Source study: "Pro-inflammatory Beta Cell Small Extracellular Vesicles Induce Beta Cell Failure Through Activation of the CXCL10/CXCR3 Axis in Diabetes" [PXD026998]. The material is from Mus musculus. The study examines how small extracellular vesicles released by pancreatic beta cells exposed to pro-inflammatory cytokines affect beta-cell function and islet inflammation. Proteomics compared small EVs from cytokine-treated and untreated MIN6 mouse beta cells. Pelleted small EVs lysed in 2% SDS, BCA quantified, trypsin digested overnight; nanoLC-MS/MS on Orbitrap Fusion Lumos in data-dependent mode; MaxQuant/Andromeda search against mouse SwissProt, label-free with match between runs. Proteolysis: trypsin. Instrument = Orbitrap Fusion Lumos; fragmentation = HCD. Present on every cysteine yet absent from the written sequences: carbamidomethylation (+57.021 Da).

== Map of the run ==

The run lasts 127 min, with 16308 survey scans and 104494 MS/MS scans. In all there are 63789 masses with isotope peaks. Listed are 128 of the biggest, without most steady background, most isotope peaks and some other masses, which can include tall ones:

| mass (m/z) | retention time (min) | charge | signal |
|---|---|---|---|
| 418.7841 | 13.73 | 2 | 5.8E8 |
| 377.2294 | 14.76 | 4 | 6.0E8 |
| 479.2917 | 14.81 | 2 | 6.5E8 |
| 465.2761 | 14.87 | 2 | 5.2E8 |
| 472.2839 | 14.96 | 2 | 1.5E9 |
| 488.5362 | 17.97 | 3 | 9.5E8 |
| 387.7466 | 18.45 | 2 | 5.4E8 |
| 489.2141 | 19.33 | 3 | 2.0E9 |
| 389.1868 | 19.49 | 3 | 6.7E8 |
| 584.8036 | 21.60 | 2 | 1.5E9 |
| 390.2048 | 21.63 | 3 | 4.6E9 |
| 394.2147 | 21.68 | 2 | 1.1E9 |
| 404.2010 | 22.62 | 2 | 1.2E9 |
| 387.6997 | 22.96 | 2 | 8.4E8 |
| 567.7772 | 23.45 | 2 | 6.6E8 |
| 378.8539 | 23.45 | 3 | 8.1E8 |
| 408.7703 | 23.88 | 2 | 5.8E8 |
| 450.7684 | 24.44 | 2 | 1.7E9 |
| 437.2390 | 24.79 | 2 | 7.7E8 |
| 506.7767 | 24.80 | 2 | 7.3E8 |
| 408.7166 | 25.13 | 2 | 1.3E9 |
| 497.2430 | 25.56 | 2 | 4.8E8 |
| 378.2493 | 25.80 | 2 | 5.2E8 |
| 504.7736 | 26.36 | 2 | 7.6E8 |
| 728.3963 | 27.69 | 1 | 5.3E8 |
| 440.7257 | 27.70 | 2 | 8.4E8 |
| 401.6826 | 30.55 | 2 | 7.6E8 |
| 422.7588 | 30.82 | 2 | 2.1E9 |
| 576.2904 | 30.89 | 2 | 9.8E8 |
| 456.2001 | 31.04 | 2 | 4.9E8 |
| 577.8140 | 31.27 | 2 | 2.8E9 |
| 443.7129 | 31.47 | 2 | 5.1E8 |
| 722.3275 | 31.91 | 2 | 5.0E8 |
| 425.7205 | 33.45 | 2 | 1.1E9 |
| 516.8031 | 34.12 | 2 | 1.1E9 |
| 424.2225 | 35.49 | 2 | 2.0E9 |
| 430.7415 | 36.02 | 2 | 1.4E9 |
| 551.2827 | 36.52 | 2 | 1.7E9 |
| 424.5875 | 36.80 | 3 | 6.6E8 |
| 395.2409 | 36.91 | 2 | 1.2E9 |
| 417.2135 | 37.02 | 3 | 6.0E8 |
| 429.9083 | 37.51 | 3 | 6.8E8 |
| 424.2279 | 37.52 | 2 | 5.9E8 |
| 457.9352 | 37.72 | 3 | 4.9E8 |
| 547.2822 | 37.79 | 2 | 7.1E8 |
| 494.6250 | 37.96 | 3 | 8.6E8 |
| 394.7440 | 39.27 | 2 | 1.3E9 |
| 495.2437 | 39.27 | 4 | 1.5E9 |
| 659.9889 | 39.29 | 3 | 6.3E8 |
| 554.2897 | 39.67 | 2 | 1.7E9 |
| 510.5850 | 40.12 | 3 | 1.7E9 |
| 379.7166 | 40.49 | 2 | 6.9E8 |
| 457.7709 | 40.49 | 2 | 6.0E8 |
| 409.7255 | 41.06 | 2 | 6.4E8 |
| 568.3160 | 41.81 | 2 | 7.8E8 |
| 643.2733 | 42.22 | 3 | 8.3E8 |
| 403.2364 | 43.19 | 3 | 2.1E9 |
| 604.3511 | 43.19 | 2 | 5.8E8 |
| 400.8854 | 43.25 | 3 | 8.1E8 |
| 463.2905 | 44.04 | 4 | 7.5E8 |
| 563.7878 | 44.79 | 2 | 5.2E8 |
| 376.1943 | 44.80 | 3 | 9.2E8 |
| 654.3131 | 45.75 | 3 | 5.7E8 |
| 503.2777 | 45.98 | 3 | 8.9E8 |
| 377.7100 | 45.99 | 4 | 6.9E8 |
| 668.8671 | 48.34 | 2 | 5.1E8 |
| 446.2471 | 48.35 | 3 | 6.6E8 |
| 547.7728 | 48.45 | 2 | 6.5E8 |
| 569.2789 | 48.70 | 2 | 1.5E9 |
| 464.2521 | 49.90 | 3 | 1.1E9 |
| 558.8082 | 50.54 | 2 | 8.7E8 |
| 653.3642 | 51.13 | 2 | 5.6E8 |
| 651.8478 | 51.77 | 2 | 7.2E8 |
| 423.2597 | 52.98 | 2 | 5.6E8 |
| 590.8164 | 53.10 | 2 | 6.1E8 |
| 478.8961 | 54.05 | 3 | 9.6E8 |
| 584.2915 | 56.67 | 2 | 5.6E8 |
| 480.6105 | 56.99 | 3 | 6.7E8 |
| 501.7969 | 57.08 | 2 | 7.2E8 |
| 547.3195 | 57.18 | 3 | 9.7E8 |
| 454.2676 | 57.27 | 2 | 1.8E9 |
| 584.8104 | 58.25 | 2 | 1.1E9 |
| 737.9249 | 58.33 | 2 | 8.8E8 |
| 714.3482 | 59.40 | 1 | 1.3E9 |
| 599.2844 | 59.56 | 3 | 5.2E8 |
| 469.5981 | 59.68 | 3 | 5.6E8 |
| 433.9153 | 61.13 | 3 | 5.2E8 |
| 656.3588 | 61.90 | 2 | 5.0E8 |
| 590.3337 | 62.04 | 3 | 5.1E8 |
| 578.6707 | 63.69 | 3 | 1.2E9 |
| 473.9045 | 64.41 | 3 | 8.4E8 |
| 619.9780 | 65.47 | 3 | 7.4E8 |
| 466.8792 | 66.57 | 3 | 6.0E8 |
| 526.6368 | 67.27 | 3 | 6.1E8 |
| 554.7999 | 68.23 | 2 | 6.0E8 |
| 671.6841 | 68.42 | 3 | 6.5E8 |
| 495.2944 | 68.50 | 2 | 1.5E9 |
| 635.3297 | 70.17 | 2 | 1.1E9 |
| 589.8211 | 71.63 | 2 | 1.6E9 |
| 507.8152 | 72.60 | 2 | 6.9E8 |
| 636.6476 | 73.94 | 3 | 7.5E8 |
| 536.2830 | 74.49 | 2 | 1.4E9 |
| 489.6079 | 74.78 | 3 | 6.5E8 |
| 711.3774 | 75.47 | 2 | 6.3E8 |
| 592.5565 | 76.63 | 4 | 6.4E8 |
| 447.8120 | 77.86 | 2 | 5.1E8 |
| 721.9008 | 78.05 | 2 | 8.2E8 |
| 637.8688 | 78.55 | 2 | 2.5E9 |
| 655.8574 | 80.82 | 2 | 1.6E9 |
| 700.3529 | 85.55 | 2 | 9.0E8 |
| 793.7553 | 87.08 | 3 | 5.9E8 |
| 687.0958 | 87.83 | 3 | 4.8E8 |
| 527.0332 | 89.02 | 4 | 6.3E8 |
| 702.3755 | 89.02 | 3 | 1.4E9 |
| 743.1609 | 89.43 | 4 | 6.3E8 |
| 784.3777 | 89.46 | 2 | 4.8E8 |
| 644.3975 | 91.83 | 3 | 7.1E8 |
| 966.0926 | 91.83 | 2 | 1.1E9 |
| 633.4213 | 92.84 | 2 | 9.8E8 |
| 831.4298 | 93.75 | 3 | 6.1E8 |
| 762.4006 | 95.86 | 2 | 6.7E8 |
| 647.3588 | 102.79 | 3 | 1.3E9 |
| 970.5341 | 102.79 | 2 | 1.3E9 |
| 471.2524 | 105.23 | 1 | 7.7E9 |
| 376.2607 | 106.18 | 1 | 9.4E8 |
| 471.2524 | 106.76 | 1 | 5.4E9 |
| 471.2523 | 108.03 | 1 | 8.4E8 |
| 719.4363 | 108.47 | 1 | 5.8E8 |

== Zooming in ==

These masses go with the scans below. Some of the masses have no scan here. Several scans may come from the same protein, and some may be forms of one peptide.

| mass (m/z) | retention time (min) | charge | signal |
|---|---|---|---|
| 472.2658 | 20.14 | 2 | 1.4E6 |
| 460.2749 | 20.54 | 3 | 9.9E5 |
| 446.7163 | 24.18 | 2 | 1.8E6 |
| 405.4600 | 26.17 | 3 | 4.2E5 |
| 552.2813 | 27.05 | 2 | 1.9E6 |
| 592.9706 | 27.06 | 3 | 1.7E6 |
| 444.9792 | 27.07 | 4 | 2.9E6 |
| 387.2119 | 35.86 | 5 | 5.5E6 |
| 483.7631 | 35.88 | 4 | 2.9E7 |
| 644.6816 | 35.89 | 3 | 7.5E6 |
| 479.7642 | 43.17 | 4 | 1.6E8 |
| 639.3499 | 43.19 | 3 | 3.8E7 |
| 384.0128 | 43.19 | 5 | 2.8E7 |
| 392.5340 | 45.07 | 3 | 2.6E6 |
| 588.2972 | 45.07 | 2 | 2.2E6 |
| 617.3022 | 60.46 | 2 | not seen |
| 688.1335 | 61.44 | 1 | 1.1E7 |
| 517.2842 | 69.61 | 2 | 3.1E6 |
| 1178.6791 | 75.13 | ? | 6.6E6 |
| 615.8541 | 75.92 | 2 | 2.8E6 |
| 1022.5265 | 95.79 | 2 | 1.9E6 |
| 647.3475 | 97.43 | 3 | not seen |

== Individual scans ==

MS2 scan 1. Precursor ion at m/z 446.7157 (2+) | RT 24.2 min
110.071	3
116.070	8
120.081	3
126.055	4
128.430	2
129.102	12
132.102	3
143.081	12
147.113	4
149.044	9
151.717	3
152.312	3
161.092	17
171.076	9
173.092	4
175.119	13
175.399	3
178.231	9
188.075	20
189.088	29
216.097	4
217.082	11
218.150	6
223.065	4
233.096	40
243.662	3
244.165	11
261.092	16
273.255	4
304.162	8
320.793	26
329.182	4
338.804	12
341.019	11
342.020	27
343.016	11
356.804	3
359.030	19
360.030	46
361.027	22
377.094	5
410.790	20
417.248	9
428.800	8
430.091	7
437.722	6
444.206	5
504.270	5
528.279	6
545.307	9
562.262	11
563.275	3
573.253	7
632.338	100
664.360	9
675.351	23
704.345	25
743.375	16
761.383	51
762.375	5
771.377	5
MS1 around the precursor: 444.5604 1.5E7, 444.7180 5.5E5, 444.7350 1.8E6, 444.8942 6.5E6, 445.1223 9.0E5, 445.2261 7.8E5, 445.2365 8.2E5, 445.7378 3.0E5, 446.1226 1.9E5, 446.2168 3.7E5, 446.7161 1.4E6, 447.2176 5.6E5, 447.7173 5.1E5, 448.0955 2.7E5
Potential peptides:
#1 MESQLER [0.99]
Assigned peaks:
y5: 632.338
y6: 761.383
a2: 233.096
b2: 261.092
y6-H2O: 743.375
y1: 175.119
y4: 545.307
y3: 417.248
y2: 304.162
y4-NH3: 528.279
internal SQL: 329.182

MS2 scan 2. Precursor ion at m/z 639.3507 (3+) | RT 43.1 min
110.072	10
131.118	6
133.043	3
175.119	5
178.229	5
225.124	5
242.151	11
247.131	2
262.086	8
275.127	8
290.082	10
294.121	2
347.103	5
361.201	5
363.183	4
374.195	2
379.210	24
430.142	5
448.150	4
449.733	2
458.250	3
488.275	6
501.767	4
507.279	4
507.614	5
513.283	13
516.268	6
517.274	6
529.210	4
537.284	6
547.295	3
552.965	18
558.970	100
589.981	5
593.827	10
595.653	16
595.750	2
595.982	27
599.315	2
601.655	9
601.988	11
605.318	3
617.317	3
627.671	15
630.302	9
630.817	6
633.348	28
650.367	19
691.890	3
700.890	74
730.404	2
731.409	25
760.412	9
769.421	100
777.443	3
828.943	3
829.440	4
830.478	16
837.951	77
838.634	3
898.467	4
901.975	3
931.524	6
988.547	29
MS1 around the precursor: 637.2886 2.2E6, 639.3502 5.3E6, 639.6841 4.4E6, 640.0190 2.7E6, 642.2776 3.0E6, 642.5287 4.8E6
Potential peptides:
#1 IQHHTLLASPVRAEMGR [0.99]
Assigned peaks:
y14++: 769.421
y15+++: 558.970
y15++: 837.951
y13++: 700.890
precursor-H2O+++: 633.348
b3: 379.210
y12++: 650.367
y14+++: 513.283
y16+++ isotope: 601.988
b2: 242.151
imm H: 110.072
y11++: 593.827
y14-H2O++: 760.412
y16+++: 601.655
internal HH: 275.127
b4: 516.268
y10++: 537.284
a4: 488.275
b2-NH3: 225.124
y1: 175.119
b3-H2O: 361.201
y15-NH3++: 829.440
y8-NH3: 898.467
y3: 363.183
y9++: 501.767
y15-H2O++: 828.943
b5: 617.317
y13-H2O++: 691.890
b14++: 777.443
y8++: 458.250
y16++: 901.975
y8-NH3++: 449.733
b5-H2O: 599.315
b6: 730.404
internal HH-CO: 247.131
Likely also present: CEGTVTLDQVR, charge 2, m/z 639.32; its peaks: b2 290.082, b3 347.103, b4 448.150, y4 517.274, y6 731.409, y7 830.478, y8 931.524, y9 988.547

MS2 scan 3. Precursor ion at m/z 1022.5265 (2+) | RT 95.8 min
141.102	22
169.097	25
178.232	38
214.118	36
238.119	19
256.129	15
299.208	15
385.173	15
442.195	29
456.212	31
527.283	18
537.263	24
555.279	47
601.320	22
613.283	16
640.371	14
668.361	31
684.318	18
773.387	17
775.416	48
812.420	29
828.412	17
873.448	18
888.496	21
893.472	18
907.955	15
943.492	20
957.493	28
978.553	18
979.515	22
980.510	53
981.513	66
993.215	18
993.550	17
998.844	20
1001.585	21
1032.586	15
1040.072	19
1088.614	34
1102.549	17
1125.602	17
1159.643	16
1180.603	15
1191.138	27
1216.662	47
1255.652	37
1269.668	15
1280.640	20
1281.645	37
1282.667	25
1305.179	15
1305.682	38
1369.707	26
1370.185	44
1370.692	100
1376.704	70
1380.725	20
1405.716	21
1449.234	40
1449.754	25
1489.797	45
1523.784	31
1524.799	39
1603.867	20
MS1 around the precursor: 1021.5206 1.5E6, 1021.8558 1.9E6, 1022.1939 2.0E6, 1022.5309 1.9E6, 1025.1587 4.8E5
Potential peptides:
#1 SPQELLCGASLISDRWVL [0.90]
Assigned peaks:
y12: 1376.704
y6: 775.416
y11: 1216.662
b5: 555.279
y13: 1489.797
y9: 1088.614
b6: 668.361
b4: 442.195
b5-H2O: 537.263
y7: 888.496
y8: 1001.585
a5: 527.283
y10: 1159.643
b12: 1269.668
a6: 640.371

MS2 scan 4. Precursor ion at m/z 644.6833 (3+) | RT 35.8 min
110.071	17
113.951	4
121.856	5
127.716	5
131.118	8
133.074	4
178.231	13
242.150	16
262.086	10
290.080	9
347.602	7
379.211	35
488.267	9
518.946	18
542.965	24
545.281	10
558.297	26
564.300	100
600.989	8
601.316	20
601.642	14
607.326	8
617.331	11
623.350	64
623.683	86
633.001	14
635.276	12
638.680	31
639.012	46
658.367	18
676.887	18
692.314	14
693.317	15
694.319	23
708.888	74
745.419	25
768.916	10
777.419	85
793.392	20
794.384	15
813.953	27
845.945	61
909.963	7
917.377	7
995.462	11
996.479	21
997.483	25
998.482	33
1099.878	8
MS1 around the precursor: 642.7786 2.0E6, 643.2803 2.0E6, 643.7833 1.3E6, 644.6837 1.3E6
Compared with scan 2, the neutral mass is about 16.00 Da heavier. Shared peaks include scan 2's b2 and b3. Moved by the same mass, divided by the ion's charge: that scan's y10++ to 545.281, y12++ to 658.367, y13++ to 708.888, y15++ to 845.945, y15+++ to 564.300.
Potential peptides:
#1 IQHHTLLASPVRAEM[Oxidation]GR [0.90]
Assigned peaks:
y15+++: 564.300
precursor-CH4SO+++ isotope: 623.683
b14++: 777.419
y13++: 708.888
precursor-CH4SO+++: 623.350
y15++: 845.945
precursor-NH3+++: 639.012
b3: 379.211
precursor-H2O+++: 638.680
y12++: 658.367
y13-CH4SO++: 676.887
imm H: 110.071
b2: 242.150
b14-NH3++: 768.916
y10++: 545.281
y16++: 909.963

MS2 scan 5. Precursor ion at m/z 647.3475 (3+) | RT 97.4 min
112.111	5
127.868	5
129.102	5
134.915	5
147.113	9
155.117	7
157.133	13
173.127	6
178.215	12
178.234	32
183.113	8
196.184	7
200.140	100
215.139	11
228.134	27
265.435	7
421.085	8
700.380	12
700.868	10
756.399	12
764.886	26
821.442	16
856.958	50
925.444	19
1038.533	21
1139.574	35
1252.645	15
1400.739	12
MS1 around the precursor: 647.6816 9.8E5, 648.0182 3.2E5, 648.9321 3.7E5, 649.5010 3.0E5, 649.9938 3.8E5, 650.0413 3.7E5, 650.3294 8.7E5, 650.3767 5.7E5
Potential peptides:
#1 NIAIEFLTLENEMFKK [0.99]
Assigned peaks:
a2: 200.140
y14++: 856.958
y9: 1139.574
b2: 228.134
y12++: 764.886
y8: 1038.533
y7: 925.444
y13++: 821.442
y10: 1252.645
y11++: 700.380
internal LT: 215.139
y1: 147.113
y1-H2O: 129.102

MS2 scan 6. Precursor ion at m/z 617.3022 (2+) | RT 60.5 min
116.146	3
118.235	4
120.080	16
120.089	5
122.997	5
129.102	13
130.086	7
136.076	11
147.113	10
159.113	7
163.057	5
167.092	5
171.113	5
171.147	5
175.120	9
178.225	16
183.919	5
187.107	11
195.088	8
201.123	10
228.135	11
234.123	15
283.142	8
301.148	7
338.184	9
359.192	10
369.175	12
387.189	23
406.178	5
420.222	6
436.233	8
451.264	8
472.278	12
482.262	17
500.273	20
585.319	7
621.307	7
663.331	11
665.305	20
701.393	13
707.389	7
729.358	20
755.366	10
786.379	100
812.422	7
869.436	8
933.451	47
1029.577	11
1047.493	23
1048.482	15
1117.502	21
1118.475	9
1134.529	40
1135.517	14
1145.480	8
Potential peptides:
#1 VSNFGYDLYR [0.99]
Assigned peaks:
y6: 786.379
y7: 933.451
y9: 1134.529
y8: 1047.493
y9-NH3: 1117.502
y5: 729.358
imm F: 120.080
imm Y: 136.076
b2: 187.107
y1: 175.120
y2: 338.184
y3: 451.264
b3-H2O: 283.142
a2: 159.113
b3: 301.148

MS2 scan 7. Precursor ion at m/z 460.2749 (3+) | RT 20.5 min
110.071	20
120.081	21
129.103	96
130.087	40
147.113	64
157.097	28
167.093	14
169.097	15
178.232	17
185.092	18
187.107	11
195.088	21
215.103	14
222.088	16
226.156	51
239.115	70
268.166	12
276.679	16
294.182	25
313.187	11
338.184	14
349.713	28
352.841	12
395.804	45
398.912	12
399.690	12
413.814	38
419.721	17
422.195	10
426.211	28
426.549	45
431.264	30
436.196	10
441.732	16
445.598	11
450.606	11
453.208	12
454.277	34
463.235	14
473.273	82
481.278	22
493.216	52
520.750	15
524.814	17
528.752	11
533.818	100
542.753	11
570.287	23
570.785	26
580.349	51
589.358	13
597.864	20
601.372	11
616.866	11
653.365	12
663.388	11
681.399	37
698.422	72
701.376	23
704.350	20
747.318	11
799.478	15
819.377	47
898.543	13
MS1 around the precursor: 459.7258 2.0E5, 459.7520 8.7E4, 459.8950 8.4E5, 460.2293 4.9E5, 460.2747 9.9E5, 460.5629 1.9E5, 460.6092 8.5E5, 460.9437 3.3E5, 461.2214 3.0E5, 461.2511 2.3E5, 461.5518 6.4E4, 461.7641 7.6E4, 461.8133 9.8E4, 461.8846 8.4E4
Potential peptides:
#1 SPKPAVTPKPSAAK [0.99]
Assigned peaks:
y11++: 533.818
y1-H2O: 129.103
y5: 473.273
y7: 698.422
y1: 147.113
internal PK: 226.156
b6: 580.349
y1-NH3: 130.087
b7: 681.399
precursor-H2O+++: 454.277
y13+++: 431.264
b3++: 157.097
y7++: 349.713
b5: 481.278
y12++: 597.864
b2: 185.092
y11-H2O++: 524.814
internal PA: 169.097
y8: 799.478
y12-NH3++: 589.358
y9: 898.543
internal PAV: 268.166
y12+++: 398.912
b7-H2O: 663.388
b3: 313.187
y6: 601.372

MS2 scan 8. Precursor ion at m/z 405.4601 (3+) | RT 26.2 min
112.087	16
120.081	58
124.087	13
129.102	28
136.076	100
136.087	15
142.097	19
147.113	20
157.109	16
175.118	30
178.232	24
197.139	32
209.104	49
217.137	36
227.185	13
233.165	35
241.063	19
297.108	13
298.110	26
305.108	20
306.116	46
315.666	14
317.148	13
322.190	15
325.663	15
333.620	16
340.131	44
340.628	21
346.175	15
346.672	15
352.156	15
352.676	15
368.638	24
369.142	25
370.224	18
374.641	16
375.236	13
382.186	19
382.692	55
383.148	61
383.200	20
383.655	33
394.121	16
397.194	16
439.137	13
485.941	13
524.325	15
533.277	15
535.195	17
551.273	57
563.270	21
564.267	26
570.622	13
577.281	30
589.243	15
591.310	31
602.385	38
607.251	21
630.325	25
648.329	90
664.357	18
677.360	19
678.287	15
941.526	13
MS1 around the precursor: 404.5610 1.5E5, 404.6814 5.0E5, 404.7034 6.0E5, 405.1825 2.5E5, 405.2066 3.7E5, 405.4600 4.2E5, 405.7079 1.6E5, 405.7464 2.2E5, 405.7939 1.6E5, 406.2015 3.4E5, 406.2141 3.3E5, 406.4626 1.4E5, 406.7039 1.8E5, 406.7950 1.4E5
Potential peptides: no reliable match

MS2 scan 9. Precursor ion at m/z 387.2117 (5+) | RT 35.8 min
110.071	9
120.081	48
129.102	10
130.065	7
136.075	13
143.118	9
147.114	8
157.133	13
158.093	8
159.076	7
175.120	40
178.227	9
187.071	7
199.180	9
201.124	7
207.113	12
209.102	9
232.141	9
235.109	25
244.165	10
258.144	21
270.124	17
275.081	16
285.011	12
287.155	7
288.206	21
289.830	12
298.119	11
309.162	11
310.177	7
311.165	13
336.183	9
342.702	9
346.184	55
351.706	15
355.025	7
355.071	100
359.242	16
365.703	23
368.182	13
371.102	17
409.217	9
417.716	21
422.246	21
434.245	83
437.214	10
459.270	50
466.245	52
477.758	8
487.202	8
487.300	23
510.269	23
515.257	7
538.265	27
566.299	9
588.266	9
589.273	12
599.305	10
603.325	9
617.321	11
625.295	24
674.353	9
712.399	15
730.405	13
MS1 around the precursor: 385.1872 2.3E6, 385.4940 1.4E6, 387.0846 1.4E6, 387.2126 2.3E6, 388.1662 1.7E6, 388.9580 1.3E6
Against scan 2, this peptide measures about 15.99 Da heavier. The peaks in common include that scan's b5, b6 and y1. Moved by the same mass, divided by the ion's charge: scan 2's y8++ to 466.245.
Potential peptides:
#1 IQHHTLLASPVRAEM[Oxidation]GR [0.99]
Assigned peaks:
y8-CH4SO++: 434.245
y8++: 466.245
y1: 175.120
b6++: 365.703
b7++: 422.246
y7++: 417.716
b6: 730.405
y6++: 368.182
y8+++: 311.165
b5: 617.321
b5++: 309.162
b5-H2O: 599.305
y2: 232.141
imm H: 110.071
y6-CH4SO++: 336.183
y1-NH3: 158.093
y5-CH4SO: 515.257

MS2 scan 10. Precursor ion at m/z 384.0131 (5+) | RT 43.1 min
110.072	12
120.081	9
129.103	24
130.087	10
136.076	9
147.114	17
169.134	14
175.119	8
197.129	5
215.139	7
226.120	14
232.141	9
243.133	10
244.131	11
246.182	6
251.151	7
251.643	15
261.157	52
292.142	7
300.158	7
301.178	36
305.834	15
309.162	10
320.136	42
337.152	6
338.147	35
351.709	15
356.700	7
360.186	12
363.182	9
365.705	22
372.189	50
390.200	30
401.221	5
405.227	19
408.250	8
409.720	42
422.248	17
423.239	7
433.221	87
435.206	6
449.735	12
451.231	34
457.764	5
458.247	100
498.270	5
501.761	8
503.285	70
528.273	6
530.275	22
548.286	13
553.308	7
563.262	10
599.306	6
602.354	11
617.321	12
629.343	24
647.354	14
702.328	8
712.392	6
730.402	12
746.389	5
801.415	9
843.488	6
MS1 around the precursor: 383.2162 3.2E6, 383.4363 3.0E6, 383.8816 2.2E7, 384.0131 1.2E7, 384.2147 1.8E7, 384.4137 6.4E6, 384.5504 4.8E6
The same neutral mass as scan 2, at another charge and at about the same time. Recurring here: scan 2's b5, b6, y1, y3, y8++ and y9++.
Potential peptides:
#1 IQHHTLLASPVRAEMGR [0.99]
Assigned peaks:
y8++: 458.247
y7++: 409.720
b6++: 365.705
b7++: 422.248
y8+++: 305.834
b6: 730.402
y6++: 360.186
imm H: 110.072
b5: 617.321
y8-NH3++: 449.735
y5: 563.262
b5++: 309.162
y3: 363.182
y2: 232.141
y9++: 501.761
y1: 175.119
b5-H2O++: 300.158
b6-H2O++: 356.700
internal PVRAE: 553.308
y10-H2O++: 528.273
b6-H2O: 712.392
b5-H2O: 599.306
b7: 843.488
b8++: 457.764
Likely also present: EAHLPVIENK, charge 3, m/z 383.88; its peaks: y1 147.114, y2 261.157, b3 338.147, y3 390.200, b4 451.231, y4 503.285, b5 548.286, y5 602.354, b6 647.354

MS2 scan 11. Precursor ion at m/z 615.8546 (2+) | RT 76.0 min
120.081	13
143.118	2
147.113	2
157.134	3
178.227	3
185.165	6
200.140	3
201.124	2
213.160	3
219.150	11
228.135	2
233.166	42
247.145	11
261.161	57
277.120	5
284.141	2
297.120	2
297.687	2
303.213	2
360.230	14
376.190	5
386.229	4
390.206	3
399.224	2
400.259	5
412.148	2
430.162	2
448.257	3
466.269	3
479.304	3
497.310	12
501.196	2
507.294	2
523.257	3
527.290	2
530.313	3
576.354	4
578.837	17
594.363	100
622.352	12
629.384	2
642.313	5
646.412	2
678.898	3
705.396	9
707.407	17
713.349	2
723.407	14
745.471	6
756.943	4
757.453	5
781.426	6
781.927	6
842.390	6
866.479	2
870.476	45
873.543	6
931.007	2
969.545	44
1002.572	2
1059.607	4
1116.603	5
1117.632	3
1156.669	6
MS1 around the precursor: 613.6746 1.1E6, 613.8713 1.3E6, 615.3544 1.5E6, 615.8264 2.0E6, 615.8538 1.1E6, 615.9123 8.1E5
Potential peptides:
#1 IFVFEPPPGVK picked at isotope +1 [0.90]
Assigned peaks:
y6: 594.363
b2: 261.161
y8: 870.476
y9: 969.545
a2: 233.166
y7: 723.407
b3: 360.230
imm F: 120.081
y5: 497.310
internal FV: 247.145
internal FV-CO: 219.150
y7-H2O: 705.396
internal FE: 277.120
y4: 400.259
y10: 1116.603
internal VFE: 376.190
internal PPPGV: 448.257
a4: 479.304
internal FVFE: 523.257
y6++: 297.687
y1: 147.113
b4: 507.294

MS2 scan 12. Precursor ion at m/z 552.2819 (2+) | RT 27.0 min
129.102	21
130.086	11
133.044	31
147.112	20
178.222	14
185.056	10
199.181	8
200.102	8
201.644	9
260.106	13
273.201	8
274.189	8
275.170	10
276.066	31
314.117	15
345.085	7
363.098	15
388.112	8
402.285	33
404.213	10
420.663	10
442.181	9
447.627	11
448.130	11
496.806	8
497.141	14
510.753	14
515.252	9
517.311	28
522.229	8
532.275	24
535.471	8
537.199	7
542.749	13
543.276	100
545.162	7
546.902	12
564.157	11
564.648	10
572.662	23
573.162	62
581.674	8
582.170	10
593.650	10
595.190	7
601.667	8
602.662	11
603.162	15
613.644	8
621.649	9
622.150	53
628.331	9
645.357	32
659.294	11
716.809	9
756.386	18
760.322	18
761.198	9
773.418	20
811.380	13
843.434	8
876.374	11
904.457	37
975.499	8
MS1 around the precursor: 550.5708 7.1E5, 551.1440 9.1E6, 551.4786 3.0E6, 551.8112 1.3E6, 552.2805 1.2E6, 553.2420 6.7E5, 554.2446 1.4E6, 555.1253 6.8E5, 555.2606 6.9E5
Potential peptides:
#1 QAMQIQEQK [0.99]
Assigned peaks:
precursor-H2O++: 543.276
y7: 904.457
y5: 645.357
y4: 532.275
y1-H2O: 129.102
y6: 773.418
y1: 147.112
y6-NH3: 756.386
b3-NH3: 314.117
b7-H2O: 811.380
y1-NH3: 130.086
y2: 275.170
y3: 404.213
b4-NH3: 442.181
y4-NH3: 515.252
y5-NH3: 628.331
y8: 975.499
b2: 200.102

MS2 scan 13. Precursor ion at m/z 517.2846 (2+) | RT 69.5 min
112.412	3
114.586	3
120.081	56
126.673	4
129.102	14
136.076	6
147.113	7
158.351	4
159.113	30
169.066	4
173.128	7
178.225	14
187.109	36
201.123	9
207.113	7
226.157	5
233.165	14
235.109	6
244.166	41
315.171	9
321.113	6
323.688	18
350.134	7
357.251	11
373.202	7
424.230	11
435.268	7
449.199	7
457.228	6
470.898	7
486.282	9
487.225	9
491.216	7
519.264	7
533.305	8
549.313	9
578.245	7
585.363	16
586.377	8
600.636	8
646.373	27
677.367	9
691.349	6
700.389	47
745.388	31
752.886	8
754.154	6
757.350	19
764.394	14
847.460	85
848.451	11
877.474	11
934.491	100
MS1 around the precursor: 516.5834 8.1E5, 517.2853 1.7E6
Potential peptides:
#1 VSFDVELPK [0.99]
Assigned peaks:
y8: 934.491
y7: 847.460
imm F: 120.081
y6: 700.389
y2: 244.166
b2: 187.109
a2: 159.113
y5: 585.363
y1-H2O: 129.102
y7++: 424.230
y3: 357.251
internal FDVE: 491.216
y1: 147.113
internal SFD: 350.134
b4: 449.199
internal SF-CO: 207.113
internal DVEL: 457.228
internal SF: 235.109
y2-H2O: 226.157

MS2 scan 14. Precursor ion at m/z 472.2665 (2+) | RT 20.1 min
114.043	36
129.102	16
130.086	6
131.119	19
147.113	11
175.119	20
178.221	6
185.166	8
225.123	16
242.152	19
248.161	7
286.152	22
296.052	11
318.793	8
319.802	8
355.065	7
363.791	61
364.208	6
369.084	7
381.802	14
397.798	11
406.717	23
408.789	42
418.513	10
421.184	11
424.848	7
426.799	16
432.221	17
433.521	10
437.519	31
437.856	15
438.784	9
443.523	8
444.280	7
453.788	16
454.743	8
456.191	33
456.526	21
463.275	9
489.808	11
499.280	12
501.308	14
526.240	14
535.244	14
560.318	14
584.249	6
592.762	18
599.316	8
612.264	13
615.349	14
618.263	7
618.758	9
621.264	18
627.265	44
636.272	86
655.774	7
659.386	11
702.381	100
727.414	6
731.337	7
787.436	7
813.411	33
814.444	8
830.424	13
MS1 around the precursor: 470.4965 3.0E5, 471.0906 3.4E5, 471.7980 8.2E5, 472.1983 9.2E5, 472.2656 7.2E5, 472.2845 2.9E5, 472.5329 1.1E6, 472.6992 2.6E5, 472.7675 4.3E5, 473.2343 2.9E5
Potential peptides:
#1 LQSNGPVTK [0.99]
Assigned peaks:
y7: 702.381
y8-NH3: 813.411
y8-H2O++: 406.717
b2: 242.152
y1-H2O: 129.102
b2-NH3: 225.123
y6: 615.349
y5: 501.308
y8: 830.424
y1: 147.113
y2: 248.161
y4: 444.280
y1-NH3: 130.086

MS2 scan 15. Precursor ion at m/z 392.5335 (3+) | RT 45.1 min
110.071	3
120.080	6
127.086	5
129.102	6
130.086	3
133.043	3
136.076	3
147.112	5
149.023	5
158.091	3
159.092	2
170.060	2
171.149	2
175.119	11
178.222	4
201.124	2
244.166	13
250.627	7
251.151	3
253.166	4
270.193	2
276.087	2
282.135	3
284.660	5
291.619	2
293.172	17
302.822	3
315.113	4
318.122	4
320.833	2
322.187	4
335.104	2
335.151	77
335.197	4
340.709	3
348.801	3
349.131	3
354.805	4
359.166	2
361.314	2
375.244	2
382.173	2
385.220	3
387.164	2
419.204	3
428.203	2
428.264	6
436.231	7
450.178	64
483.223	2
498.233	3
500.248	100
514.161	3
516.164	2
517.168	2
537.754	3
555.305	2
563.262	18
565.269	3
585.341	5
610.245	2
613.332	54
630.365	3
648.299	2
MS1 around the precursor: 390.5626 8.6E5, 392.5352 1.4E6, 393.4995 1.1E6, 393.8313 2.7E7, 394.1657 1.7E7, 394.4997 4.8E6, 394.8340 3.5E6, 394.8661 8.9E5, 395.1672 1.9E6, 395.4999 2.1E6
Potential peptides:
#1 LRDDLLDCR [0.99]
Assigned peaks:
b4: 500.248
y2: 335.151
y3: 450.178
b5: 613.332
y4: 563.262
y1: 175.119
b4++: 250.627
b2-NH3++: 127.086
a5: 585.341
b2-NH3: 253.166
y2-NH3: 318.122
y4++: 282.135
imm C(cam): 133.043
y1-NH3: 158.091
b3: 385.220
internal RDD: 387.164
b2: 270.193
b4-NH3: 483.223

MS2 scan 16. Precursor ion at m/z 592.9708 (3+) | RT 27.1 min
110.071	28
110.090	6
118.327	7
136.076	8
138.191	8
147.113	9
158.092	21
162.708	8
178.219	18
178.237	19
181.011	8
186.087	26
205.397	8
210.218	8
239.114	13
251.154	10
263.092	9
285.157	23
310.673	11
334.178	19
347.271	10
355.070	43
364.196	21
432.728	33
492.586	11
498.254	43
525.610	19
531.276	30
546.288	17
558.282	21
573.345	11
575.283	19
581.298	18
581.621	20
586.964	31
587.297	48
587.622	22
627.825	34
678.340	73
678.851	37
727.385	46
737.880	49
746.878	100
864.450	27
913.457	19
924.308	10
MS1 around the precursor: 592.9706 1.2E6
Potential peptides:
#1 NAVHTYVQHGSHLSAR [0.90]
Assigned peaks:
y13++: 746.878
y12++: 678.340
y13-H2O++: 737.880
precursor-NH3+++: 587.297
y7: 727.385
y13+++: 498.254
y11++: 627.825
y8++: 432.728
precursor-H2O+++: 586.964
y14+++: 531.276
imm H: 110.071
y8: 864.450
b2: 186.087
b3: 285.157
y7++: 364.196
a2: 158.092
b8: 913.457
y10++: 546.288
internal HT: 239.114
imm Y: 136.076

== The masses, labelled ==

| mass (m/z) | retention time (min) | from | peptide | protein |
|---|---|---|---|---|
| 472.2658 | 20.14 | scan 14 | LQSNGPVTK | Nolc1 |
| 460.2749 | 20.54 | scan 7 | SPKPAVTPKPSAAK | Nolc1 |
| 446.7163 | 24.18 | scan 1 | MESQLER | Smc4 |
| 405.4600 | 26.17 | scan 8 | unlabelled | - |
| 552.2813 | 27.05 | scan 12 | QAMQIQEQK | Smc4 |
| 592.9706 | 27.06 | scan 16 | NAVHTYVQHGSHLSAR | - |
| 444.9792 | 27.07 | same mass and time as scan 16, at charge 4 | NAVHTYVQHGSHLSAR | - |
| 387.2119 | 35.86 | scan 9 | IQHHTLLASPVRAEM[Oxidation]GR | - |
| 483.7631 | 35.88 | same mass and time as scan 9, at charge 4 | IQHHTLLASPVRAEM[Oxidation]GR | - |
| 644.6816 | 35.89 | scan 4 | IQHHTLLASPVRAEM[Oxidation]GR | - |
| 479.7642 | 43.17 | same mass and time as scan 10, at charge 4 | IQHHTLLASPVRAEMGR | - |
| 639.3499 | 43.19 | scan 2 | IQHHTLLASPVRAEMGR | - |
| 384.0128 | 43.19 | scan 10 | IQHHTLLASPVRAEMGR | - |
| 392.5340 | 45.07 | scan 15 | LRDDLLDCR | - |
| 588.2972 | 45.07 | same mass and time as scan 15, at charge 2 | LRDDLLDCR | - |
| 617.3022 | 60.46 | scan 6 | VSNFGYDLYR | - |
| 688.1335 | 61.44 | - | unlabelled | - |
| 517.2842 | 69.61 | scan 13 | VSFDVELPK | - |
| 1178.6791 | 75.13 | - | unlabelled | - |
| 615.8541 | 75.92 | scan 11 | IFVFEPPPGVK picked at isotope +1 | Dync1h1 |
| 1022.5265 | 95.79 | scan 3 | SPQELLCGASLISDRWVL | - |
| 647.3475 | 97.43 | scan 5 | NIAIEFLTLENEMFKK | Smc4 |

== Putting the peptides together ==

- Scans 1, 5 and 12: 3 peptides of Structural maintenance of chromosomes protein 4 (Smc4, Q8CG47). These scans cover residues 301-316, 777-783 and 787-795 of its 1286 residues.
- Scans 7 and 14: 2 peptides of Nucleolar and coiled-body phosphoprotein 1 (Nolc1, E9Q5C9). These scans cover residues 69-77 and 394-407 of its 702 residues.